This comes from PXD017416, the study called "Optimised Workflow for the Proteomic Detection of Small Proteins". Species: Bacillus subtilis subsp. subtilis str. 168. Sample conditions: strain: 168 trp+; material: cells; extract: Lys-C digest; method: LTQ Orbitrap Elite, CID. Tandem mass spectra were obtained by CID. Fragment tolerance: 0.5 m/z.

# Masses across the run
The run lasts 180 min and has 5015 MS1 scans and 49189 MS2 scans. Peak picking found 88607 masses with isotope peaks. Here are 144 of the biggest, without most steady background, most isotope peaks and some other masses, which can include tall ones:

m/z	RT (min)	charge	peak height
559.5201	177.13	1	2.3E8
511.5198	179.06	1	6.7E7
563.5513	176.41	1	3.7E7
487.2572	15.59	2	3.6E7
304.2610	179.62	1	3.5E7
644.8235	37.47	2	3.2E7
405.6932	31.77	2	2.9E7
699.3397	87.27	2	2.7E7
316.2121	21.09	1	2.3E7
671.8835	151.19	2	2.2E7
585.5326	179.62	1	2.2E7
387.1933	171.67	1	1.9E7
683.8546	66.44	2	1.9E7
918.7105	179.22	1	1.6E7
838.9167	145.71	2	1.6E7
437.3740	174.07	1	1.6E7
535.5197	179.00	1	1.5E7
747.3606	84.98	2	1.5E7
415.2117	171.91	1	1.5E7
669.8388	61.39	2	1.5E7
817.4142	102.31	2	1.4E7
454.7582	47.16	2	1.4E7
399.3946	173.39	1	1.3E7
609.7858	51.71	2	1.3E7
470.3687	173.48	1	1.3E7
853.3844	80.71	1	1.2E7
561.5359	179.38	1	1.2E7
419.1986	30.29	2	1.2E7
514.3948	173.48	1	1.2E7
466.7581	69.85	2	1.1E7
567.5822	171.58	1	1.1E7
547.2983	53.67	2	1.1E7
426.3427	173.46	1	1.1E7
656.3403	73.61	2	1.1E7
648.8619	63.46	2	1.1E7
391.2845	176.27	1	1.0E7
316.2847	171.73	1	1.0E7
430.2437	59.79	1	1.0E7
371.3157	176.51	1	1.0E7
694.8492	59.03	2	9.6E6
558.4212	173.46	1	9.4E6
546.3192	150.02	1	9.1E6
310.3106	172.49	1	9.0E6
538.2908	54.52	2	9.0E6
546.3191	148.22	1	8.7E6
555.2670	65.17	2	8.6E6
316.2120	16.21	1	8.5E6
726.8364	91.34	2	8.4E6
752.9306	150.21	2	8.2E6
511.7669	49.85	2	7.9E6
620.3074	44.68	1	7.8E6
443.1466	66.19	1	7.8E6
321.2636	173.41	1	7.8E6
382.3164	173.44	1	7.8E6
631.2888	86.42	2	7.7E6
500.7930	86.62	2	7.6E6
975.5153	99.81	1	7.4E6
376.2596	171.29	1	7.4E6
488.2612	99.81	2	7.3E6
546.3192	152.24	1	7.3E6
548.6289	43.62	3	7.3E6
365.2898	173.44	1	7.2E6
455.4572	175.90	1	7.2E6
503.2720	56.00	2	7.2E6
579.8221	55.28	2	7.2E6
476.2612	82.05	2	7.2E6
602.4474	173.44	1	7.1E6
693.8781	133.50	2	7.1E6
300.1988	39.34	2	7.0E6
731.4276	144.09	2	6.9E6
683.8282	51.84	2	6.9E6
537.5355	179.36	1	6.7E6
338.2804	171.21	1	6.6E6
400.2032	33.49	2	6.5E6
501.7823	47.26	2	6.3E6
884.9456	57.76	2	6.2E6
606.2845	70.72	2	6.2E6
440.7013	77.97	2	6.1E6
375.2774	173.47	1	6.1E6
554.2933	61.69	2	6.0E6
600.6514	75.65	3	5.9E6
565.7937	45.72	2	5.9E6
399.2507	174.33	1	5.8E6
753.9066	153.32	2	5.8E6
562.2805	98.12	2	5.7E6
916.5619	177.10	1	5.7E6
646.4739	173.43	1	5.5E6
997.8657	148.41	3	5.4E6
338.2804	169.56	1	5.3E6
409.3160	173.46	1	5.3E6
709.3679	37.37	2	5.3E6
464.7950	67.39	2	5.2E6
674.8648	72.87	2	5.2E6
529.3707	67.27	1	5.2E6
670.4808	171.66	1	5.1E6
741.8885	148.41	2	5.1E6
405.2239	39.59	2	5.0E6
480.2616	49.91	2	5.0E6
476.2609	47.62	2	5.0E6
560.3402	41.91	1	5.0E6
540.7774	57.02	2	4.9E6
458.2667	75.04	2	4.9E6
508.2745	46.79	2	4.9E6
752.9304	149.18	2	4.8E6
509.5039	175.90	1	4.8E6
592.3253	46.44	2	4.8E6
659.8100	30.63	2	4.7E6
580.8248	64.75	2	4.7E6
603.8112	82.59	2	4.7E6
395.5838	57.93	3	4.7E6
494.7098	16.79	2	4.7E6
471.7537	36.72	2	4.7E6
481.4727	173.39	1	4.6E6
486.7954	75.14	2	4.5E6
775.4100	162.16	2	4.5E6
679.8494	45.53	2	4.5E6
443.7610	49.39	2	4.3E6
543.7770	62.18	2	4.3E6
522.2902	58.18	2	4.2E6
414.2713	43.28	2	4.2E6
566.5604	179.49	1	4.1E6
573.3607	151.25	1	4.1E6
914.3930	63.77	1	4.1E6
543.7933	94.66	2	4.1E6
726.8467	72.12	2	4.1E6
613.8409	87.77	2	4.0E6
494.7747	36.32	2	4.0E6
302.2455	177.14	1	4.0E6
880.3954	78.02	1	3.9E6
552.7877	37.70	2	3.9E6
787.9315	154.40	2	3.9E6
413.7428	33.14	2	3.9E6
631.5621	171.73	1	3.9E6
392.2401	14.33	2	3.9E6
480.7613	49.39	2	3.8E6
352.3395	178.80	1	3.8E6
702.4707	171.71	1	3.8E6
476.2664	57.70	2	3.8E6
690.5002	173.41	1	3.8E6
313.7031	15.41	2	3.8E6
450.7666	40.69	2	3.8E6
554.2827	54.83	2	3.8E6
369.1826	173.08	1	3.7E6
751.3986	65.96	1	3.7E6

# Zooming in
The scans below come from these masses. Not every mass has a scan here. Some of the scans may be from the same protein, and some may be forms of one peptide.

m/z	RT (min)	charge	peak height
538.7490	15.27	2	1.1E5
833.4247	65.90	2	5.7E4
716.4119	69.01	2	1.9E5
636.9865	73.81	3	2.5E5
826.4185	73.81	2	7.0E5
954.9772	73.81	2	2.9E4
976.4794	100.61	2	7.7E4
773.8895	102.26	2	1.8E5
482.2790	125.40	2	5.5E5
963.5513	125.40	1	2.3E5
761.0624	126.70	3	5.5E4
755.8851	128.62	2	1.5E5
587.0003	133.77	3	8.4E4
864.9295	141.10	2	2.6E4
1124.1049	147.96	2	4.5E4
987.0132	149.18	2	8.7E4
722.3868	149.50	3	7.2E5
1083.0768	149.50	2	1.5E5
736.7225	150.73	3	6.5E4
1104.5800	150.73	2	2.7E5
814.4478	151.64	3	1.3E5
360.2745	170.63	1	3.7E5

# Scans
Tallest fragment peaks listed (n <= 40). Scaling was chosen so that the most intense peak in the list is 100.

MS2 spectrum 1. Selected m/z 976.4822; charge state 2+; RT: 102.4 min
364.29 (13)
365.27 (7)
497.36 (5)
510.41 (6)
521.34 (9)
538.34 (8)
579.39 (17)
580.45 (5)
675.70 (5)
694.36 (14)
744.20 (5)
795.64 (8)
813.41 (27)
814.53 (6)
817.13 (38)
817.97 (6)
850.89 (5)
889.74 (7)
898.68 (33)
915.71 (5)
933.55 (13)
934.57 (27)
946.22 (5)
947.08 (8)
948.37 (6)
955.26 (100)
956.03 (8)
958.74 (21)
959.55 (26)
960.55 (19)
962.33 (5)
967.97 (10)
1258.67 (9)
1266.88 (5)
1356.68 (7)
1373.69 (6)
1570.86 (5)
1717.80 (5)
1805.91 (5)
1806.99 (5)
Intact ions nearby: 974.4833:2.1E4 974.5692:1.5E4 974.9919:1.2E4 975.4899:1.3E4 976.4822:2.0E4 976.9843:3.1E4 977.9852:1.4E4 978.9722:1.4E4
Interpreted peaks:
y3 +FAK	365.27
y5 +TL	579.39
y6 +D	694.36
y16(2+)	817.13
y17(2+) +Y	898.68
b12	1258.67
b13 +D	1373.69
b17	1805.91
b13-NH3	1356.68
b15-NH3	1570.86
b16-NH3	1717.80
y5 13C	580.45
b17 13C	1806.99
Best hit: [+43.0058]-IYPGENVGRGGDDTLFAK, possible, 40%

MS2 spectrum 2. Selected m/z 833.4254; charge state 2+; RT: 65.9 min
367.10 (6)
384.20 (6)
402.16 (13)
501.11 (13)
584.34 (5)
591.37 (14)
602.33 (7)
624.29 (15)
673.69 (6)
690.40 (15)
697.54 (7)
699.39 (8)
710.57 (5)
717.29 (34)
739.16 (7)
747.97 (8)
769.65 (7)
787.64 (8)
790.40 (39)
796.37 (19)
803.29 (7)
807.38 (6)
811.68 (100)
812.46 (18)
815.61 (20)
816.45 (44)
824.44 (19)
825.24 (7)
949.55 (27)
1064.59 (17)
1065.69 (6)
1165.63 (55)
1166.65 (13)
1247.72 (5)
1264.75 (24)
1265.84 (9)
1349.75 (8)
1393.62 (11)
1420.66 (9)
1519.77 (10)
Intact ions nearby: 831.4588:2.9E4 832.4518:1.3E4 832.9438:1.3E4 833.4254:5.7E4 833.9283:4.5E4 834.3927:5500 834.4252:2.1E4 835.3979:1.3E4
Interpreted peaks:
y6	624.29
y9 +IPD	949.55
y10 +D	1064.59
y11 +T	1165.63
y12 +V	1264.75
y13 +E	1393.62
y13(2+)	697.54
y14(2+) +T	747.97
b3 +[+57.0215]-NTE	402.16
b4 +V	501.11
b5 +T	602.33
b6 +D	717.29
b12	1349.75
b13 +A	1420.66
b14 +V	1519.77
y12-NH3	1247.72
b3-H2O	384.20
b5-H2O	584.34
b6-H2O	699.39
precursor-H2O(2+)	824.44
y10 13C	1065.69
y11 13C	1166.65
y12 13C	1265.84
Best hit: [+57.0215]-NTEVTDIPDHAVAVK, probable, 85%

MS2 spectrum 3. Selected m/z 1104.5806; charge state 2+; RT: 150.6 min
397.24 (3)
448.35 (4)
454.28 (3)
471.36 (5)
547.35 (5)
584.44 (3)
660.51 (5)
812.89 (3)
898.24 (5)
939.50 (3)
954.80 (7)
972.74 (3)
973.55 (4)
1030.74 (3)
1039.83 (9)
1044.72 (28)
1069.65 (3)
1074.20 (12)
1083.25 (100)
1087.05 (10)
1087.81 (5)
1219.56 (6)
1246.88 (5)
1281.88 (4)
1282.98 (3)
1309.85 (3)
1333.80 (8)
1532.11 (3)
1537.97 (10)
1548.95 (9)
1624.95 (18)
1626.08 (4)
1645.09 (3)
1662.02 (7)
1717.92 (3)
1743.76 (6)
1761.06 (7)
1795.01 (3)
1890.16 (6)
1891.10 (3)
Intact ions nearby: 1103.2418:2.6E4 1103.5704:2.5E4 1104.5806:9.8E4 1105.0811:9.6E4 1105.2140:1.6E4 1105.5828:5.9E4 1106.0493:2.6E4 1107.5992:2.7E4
Interpreted peaks:
y4	448.35
y5 +V	547.35
y6 +I	660.51
y9 +LRD	1044.72
y11 +SD	1246.88
y12 +S	1333.80
y14 +GF	1537.97
y15 +S	1624.95
y17 +GI	1795.01
y17(2+)	898.24
y18(2+) +L	954.80
y20(2+) +GL	1039.83
b5	471.36
b6 +I	584.44
b15	1548.95
b16 +I	1662.02
b17 +V	1761.06
y20-H2O(2+)	1030.74
b16-NH3	1645.09
y15 13C	1626.08
Best hit: [+43.0058]-SGLLGISGFSSDLRDIVEATK, probable, 85%

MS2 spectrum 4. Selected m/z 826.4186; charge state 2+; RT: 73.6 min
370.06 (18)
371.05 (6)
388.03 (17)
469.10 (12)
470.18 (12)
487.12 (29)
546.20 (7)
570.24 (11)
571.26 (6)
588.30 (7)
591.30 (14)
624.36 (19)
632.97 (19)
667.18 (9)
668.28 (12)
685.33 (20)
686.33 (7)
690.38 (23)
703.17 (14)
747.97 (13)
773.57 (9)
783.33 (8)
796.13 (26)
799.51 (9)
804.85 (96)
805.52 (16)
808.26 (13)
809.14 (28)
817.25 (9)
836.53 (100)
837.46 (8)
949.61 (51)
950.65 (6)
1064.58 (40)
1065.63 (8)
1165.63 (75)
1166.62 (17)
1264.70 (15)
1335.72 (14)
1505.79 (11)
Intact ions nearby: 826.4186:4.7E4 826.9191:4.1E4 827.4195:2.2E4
Against scan 2, the neutral mass is about 14.01 Da lighter. Recurring here: scan 2's y6, y9, y10, y11, y12 and y14(2+). Moved by the same mass: scan 2's b3 to 388.03, b4 to 487.12, b5 to 588.30, b6 to 703.17, b12 to 1335.72.
Interpreted peaks:
y6	624.36
y8 +PD	836.53
y9 +I	949.61
y10 +D	1064.58
y11 +T	1165.63
y12 +V	1264.70
y12(2+)	632.97
y14(2+) +TE	747.97
b3 +[+43.0058]-NTE	388.03
b4 +V	487.12
b5 +T	588.30
b6 +D	703.17
b12	1335.72
b12(2+)	668.28
b14 +AV	1505.79
b3-H2O	370.06
b4-H2O	469.10
b5-H2O	570.24
b6-H2O	685.33
precursor-H2O(2+)	817.25
y8 13C	837.46
y9 13C	950.65
y10 13C	1065.63
y11 13C	1166.62
Best hit: [+43.0058]-NTEVTDIPDHAVAVK, likely, 70%

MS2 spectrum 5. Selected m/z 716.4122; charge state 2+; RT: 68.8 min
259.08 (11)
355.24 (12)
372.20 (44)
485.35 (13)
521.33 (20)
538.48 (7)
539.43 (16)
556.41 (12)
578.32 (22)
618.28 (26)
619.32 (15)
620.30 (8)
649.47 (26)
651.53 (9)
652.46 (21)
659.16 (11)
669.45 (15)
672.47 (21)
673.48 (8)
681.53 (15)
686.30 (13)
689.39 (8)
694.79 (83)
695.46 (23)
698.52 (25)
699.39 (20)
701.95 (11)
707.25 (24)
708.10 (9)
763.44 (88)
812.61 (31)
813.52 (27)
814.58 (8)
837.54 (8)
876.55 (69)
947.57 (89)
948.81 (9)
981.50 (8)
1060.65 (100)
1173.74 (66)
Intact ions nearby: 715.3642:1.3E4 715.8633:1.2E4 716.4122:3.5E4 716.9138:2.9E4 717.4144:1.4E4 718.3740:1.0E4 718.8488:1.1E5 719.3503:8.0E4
Interpreted peaks:
y5	521.33
y6 +G	578.32
y7 +A	649.47
y8 +N	763.44
y9 +I	876.55
y10 +A	947.57
y11 +I	1060.65
y12 +I	1173.74
b2 +SK[+43.0058]	259.08
b3 +I	372.20
b4 +I	485.35
b5 +A	556.41
b6 +I	669.45
b3-NH3	355.24
b5-H2O	538.48
b5-NH3	539.43
b6-H2O	651.53
b6-NH3	652.46
b8-NH3	837.54
b10-NH3	981.50
Best hit: SK[+43.0058]IIAINAGSSSLK, likely, 75% or [+43.0058]-SKIIAINAGSSSLK, unlikely, 15%
Too few site-determining ions to place the modification firmly.

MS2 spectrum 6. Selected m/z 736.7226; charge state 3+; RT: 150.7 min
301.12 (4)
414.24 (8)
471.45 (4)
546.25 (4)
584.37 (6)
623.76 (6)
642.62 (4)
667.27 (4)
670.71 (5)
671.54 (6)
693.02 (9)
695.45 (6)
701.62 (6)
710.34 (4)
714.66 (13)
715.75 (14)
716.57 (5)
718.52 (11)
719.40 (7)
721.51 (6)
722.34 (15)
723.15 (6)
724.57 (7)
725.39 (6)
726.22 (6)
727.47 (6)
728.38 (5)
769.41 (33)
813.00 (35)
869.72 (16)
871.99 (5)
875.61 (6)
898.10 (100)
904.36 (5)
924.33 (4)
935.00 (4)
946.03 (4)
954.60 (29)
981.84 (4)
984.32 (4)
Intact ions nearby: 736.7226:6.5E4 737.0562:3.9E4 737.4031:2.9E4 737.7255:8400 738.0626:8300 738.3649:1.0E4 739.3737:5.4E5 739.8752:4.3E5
Interpreted peaks:
y14(2+)	769.41
y15(2+) +S	813.00
y16(2+) +I	869.72
y17(2+) +G	898.10
y18(2+) +L	954.60
b4	414.24
b5 +G	471.45
b6 +I	584.37
b7 +S	671.54
b9 +GF	875.61
Best hit: [+43.0058]-SGLLGISGFSSDLRDIVEATK, possible, 40%

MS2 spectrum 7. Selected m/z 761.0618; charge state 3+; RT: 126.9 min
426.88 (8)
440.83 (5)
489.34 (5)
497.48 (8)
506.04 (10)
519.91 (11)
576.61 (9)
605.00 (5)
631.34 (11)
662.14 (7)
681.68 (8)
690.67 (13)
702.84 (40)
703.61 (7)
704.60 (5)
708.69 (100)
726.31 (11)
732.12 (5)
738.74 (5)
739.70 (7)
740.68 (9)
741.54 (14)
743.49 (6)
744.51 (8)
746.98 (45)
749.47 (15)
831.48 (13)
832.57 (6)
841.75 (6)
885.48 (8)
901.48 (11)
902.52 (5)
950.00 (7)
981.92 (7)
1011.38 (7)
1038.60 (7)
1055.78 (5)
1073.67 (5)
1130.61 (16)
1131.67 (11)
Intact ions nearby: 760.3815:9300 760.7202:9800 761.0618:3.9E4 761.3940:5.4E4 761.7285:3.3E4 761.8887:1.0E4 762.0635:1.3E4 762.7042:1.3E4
Interpreted peaks:
y5	489.34
y7 +AA	631.34
y8 +I	744.51
y9 +S	831.48
y12 +NGA	1073.67
y13 +G	1130.61
y21(3+)	708.69
b6	741.54
b7 +C[+57.0215]	901.48
b8 +H	1038.60
b8(2+)	519.91
b9(2+) +L	576.61
b10(2+) +G	605.00
b11(2+) +N	662.14
y10-NH3	885.48
b12(2+) or y15(2+)	690.67
b13(2+) or y8-H2O	726.31
y9 13C	832.57
y13 13C	1131.67
Best hit: [+43.0058]-DLRLISC[+57.0215]HLGNGASIAAVEGGK, likely, 75%

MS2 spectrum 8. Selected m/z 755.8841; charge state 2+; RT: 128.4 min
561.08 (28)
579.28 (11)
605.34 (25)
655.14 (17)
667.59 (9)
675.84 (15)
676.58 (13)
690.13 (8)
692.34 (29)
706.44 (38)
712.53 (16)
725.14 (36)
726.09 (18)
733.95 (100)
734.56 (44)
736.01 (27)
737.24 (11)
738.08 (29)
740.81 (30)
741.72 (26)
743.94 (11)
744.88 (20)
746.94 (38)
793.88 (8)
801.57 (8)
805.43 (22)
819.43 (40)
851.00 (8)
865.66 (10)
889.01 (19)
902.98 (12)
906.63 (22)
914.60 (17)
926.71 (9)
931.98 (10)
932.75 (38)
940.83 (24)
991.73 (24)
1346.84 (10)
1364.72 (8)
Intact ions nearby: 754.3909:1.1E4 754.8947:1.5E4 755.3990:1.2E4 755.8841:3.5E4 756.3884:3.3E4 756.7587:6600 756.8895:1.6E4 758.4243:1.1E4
Interpreted peaks:
y5	605.34
y6 +T	706.44
y7 +L	819.43
y8 +L	932.75
b5	579.28
b6 +L	692.34
b7 +L	805.43
b12	1364.72
precursor-H2O(2+)	746.94
Best hit: [+43.0058]-FSDSVLLTDETIK, unlikely, 35%

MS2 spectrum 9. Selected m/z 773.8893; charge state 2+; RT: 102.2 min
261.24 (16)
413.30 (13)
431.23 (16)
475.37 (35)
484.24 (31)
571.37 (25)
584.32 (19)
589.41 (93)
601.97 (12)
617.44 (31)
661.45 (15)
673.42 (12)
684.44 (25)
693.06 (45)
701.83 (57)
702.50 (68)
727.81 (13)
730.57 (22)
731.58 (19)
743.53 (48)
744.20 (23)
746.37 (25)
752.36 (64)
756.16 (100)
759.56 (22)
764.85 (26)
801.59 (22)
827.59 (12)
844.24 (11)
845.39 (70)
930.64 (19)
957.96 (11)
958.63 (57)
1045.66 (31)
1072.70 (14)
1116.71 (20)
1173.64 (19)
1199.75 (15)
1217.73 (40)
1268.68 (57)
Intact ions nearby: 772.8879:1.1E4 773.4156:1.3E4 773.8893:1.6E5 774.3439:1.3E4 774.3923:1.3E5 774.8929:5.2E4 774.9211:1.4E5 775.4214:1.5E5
Interpreted peaks:
y2 +NK	261.24
y4 +TL	475.37
y5 +N	589.41
y6 +L	702.50
y7 +V	801.59
y8 +E	930.64
y9 +D	1045.66
y10 +A	1116.71
y11 +T	1217.73
y12(2+) +Q	673.42
y13(2+) +G	701.83
b4	431.23
b6 +AD	617.44
b7 +E	746.37
b8 +V	845.39
b9 +L	958.63
b10 +N	1072.70
b11 +T	1173.64
y5-H2O	571.37
y6-H2O	684.44
y11-H2O	1199.75
b4-H2O	413.30
b5-H2O	484.24
b12-H2O	1268.68
precursor-H2O(2+)	764.85
Best hit: [+43.0058]-TGQTADEVLNTLNK, probable, 90%

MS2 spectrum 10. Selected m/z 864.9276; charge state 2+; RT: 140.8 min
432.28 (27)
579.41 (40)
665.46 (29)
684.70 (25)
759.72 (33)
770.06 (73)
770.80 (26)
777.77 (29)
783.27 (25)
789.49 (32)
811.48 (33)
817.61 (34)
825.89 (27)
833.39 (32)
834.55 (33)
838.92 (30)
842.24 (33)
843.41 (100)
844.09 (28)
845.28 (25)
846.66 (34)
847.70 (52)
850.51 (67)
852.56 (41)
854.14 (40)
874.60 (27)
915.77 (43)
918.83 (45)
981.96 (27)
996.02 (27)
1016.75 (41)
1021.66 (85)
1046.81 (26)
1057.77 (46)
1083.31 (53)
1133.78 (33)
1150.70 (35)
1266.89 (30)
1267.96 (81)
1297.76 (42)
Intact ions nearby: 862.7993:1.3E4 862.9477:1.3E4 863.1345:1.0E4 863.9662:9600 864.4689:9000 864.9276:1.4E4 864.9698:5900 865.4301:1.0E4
Interpreted peaks:
y7	777.77
y8 +P	874.60
y9 +M[+15.9949]	1021.66
y10 +E	1150.70
y11 +F	1297.76
y13(2+) +QL	770.06
b3 +[+43.0058]-FQL	432.28
b4 +F	579.41
Best hit: [+43.0058]-FQLFEM[+15.9949]PSETVLTK, possible, 40%

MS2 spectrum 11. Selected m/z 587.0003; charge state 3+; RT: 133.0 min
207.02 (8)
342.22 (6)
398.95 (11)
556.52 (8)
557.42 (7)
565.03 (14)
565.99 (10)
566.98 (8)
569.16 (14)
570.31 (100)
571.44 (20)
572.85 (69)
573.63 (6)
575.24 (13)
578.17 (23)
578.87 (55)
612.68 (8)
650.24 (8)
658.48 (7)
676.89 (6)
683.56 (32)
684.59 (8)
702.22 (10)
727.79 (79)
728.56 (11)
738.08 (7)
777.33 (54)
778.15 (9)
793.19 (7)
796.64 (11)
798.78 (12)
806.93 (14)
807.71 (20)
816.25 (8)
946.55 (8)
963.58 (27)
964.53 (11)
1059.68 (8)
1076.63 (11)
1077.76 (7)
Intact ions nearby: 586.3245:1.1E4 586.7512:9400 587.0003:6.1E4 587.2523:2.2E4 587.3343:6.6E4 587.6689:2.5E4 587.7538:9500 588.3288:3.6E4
Interpreted peaks:
y5	570.31
y6 +L	683.56
y6(2+)	342.22
y7 +L	796.64
y7(2+)	398.95
y11(2+)	612.68
y12(2+) +E	676.89
y13(2+) +T	727.79
y14(2+) +V	777.33
b1 +[+43.0058]-Y	207.02
b8	963.58
b9 +L	1076.63
b12(2+) +LGR	702.22
b14(2+) +PL	806.93
b8-NH3	946.55
b9-NH3	1059.68
y5 13C	571.44
y6 13C	684.59
b8 13C	964.53
b9 13C	1077.76
Best hit: [+43.0058]-YVTERAAELLGRPLK, probable, 85%

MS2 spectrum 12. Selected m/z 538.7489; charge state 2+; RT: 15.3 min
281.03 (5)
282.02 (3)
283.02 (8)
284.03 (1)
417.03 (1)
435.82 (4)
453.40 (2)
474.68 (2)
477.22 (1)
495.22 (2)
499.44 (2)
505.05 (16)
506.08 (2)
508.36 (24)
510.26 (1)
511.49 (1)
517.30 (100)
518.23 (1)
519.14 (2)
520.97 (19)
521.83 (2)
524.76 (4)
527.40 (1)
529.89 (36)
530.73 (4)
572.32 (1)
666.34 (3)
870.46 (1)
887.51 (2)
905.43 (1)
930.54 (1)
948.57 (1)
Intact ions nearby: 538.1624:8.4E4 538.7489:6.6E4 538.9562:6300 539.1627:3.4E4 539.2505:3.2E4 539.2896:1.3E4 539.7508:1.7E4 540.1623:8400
Interpreted peaks:
y6	666.34
y8(2+) +GF	435.82
precursor-H2O(2+)	529.89
Best hit: [+43.0058]-YGFHGTSHK, possible, 40%

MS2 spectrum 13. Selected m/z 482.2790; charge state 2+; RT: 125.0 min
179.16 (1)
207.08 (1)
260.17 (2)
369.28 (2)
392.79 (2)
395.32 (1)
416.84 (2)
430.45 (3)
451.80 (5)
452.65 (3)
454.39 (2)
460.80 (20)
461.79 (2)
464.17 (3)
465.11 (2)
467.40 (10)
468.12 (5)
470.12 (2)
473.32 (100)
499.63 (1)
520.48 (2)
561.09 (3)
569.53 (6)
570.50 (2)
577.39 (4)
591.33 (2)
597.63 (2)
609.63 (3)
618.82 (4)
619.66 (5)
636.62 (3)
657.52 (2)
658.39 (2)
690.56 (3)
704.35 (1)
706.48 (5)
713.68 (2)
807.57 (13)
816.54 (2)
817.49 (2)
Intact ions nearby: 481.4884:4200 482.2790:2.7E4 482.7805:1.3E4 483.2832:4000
Interpreted peaks:
y4	430.45
y5 +F	577.39
y6 +E	706.48
y7 +T	807.57
b5	591.33
b7 +II	817.49
b3-H2O	369.28
precursor-H2O(2+)	473.32
Best hit: [+43.0058]-LTEFGIIK, probable, 90%

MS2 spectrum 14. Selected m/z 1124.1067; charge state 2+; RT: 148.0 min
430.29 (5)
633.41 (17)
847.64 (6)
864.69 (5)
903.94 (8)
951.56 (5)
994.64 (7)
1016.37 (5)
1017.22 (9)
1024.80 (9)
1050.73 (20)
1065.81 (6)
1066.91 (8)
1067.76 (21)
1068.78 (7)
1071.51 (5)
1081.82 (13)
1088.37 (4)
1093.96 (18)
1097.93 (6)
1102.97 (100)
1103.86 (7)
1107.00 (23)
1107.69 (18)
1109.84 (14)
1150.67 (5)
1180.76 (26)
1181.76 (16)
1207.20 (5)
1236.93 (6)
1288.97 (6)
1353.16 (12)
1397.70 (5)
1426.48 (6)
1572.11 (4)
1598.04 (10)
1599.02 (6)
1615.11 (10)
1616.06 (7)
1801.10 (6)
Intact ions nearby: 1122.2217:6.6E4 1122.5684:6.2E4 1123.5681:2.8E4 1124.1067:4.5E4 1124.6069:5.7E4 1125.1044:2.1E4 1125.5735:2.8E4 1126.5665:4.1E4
Interpreted peaks:
y6	633.41
y8 +TI	847.64
y9 +F	994.64
y11 +SV	1180.76
b10	1067.76
b15	1615.11
b17 +SV	1801.10
y4-NH3	430.29
b8-NH3	864.69
b10-NH3	1050.73
b12-NH3	1236.93
b15-NH3	1598.04
b10 13C	1068.78
y11 13C	1181.76
b15-NH3 13C	1599.02
b15 13C	1616.06
Best hit: [+43.0058]-GLVERIGIADSVFTISVNGEK, unlikely, 35%

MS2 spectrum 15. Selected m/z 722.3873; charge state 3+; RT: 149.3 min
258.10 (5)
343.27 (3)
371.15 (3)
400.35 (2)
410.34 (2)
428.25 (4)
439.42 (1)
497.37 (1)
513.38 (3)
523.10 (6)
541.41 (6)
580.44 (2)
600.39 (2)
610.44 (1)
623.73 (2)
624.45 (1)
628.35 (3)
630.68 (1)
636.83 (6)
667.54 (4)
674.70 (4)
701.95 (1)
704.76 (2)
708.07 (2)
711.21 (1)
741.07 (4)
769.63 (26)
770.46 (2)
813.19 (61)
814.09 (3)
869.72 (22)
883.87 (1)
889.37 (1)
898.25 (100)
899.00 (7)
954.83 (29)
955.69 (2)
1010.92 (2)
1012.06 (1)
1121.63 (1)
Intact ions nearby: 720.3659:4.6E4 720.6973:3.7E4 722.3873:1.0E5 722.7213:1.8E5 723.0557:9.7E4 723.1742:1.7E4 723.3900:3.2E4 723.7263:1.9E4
Relative to scan 3, this peptide measures about 43.01 Da lighter. Recurring here: that scan's y17(2+) and y18(2+). Moved by the same mass: that scan's b5 to 428.25, b6 to 541.41.
Interpreted peaks:
y11(2+)	623.73
y12(2+) +S	667.54
y13(2+) +F	741.07
y14(2+) +G	769.63
y15(2+) +S	813.19
y16(2+) +I	869.72
y17(2+) +G	898.25
y18(2+) +L	954.83
y18(3+)	636.83
y19(3+) +L	674.70
b3 +SGL	258.10
b4 +L	371.15
b5 +G	428.25
b6 +I	541.41
b7 +S	628.35
Best hit: SGLLGISGFSSDLRDIVEATK, confident, 99%

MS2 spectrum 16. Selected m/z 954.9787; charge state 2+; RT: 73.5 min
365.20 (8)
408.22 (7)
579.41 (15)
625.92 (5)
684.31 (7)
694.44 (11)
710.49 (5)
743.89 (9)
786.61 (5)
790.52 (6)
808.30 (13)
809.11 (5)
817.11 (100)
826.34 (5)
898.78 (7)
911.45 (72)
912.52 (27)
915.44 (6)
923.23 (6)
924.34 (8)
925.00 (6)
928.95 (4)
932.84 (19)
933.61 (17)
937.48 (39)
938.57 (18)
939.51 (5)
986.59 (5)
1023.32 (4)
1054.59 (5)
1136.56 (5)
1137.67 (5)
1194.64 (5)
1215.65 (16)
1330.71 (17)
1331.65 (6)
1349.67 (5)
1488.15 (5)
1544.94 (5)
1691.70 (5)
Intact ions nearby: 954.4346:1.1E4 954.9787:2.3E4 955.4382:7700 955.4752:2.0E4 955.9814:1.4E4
Interpreted peaks:
y3 +FAK	365.20
y5 +TL	579.41
y6 +D	694.44
y11	1136.56
y13 +NV	1349.67
y16(2+) +PGE	817.11
y17(2+) +Y	898.78
b9	986.59
b12 +GGD	1215.65
b13 +D	1330.71
b15 +TL	1544.94
Best hit: IYPGENVGRGGDDTLFAK, confident, 99%

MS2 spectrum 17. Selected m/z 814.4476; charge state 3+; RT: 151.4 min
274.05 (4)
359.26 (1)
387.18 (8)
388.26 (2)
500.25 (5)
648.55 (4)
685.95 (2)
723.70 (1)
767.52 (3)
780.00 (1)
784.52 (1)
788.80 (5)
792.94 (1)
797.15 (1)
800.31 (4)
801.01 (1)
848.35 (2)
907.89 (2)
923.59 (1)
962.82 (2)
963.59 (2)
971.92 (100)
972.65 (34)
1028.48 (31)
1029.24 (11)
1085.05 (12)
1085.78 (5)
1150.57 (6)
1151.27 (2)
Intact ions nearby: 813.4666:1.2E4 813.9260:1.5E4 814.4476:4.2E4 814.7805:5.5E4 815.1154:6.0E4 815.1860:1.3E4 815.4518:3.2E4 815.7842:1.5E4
Interpreted peaks:
y17(2+)	971.92
y18(2+) +I	1028.48
y19(2+) +I	1085.05
y20(2+) +M	1150.57
b2 +[+43.0058]-VM	274.05
b3 +I	387.18
b4 +I	500.25
b3 13C	388.26
Best hit: [+43.0058]-VMIIPTDEEVMIARDVVRLAK, possible, 40%

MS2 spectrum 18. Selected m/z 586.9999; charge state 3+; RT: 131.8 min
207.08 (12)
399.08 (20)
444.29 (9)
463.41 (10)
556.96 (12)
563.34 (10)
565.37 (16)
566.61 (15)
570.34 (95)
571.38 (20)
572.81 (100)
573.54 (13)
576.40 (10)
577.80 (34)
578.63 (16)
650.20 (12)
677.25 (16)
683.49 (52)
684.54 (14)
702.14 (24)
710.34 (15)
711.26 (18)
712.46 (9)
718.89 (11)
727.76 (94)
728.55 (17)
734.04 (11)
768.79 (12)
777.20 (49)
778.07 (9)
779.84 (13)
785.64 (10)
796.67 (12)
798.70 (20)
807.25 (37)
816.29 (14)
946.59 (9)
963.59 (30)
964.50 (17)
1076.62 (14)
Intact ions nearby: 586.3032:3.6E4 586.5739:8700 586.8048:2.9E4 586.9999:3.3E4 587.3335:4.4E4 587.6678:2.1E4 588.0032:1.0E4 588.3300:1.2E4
The same precursor as scan 11. Shared peaks include scan 11's b14(2+), y5, y6, y7, y7(2+), y12(2+), y13(2+) and y14(2+).
Interpreted peaks:
y5	570.34
y6 +L	683.49
y7 +L	796.67
y7(2+)	399.08
y8(2+) +E	463.41
y12(2+)	677.25
y13(2+) +T	727.76
y14(2+) +V	777.20
b1 +[+43.0058]-Y	207.08
b8	963.59
b9 +L	1076.62
b12(2+) +LGR	702.14
b14(2+) +PL	807.25
y5 13C	571.38
y6 13C	684.54
b8 13C	964.50
Best hit: [+43.0058]-YVTERAAELLGRPLK, probable, 85%

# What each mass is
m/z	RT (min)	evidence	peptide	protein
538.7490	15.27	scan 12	[+43.0058]-YGFHGTSHK (only a guess)	ackA, if the peptide is right
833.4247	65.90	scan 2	[+57.0215]-NTEVTDIPDHAVAVK	ackA
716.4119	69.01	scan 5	SK[+43.0058]IIAINAGSSSLK (site uncertain)	ackA
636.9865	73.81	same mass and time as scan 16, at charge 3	IYPGENVGRGGDDTLFAK	rpmA
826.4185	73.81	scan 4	[+43.0058]-NTEVTDIPDHAVAVK (uncertain)	ackA, if the peptide is right
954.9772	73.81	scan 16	IYPGENVGRGGDDTLFAK	rpmA
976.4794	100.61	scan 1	[+43.0058]-IYPGENVGRGGDDTLFAK (only a guess)	rpmA, if the peptide is right
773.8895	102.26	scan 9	[+43.0058]-TGQTADEVLNTLNK	ackA
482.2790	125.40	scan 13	[+43.0058]-LTEFGIIK	ackA
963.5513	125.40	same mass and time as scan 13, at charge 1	[+43.0058]-LTEFGIIK	ackA
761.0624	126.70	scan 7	[+43.0058]-DLRLISC[+57.0215]HLGNGASIAAVEGGK (uncertain)	ackA, if the peptide is right
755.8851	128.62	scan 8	[+43.0058]-FSDSVLLTDETIK (only a guess)	ackA, if the peptide is right
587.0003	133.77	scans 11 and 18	[+43.0058]-YVTERAAELLGRPLK	ackA
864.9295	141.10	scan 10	[+43.0058]-FQLFEM[+15.9949]PSETVLTK (only a guess)	ackA, if the peptide is right
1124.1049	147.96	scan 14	[+43.0058]-GLVERIGIADSVFTISVNGEK (only a guess)	ackA, if the peptide is right
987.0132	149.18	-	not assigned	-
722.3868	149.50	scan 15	SGLLGISGFSSDLRDIVEATK	ackA
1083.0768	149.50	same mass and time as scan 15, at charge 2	SGLLGISGFSSDLRDIVEATK	ackA
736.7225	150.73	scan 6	[+43.0058]-SGLLGISGFSSDLRDIVEATK (only a guess)	ackA, if the peptide is right
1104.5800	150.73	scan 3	[+43.0058]-SGLLGISGFSSDLRDIVEATK	ackA
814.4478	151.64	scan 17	[+43.0058]-VMIIPTDEEVMIARDVVRLAK (only a guess)	ackA, if the peptide is right
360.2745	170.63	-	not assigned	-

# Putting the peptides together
- Scans 2, 3, 5, 9, 11, 13, 15 and 18: 6 peptides of Acetate kinase (ackA, P37877). These scans cover residues 2-15, 51-65, 71-78, 184-198, 255-268 and 270-290 of its 395 residues. Scans 4, 6, 7, 8, 10, 12, 14 and 17 may belong here too.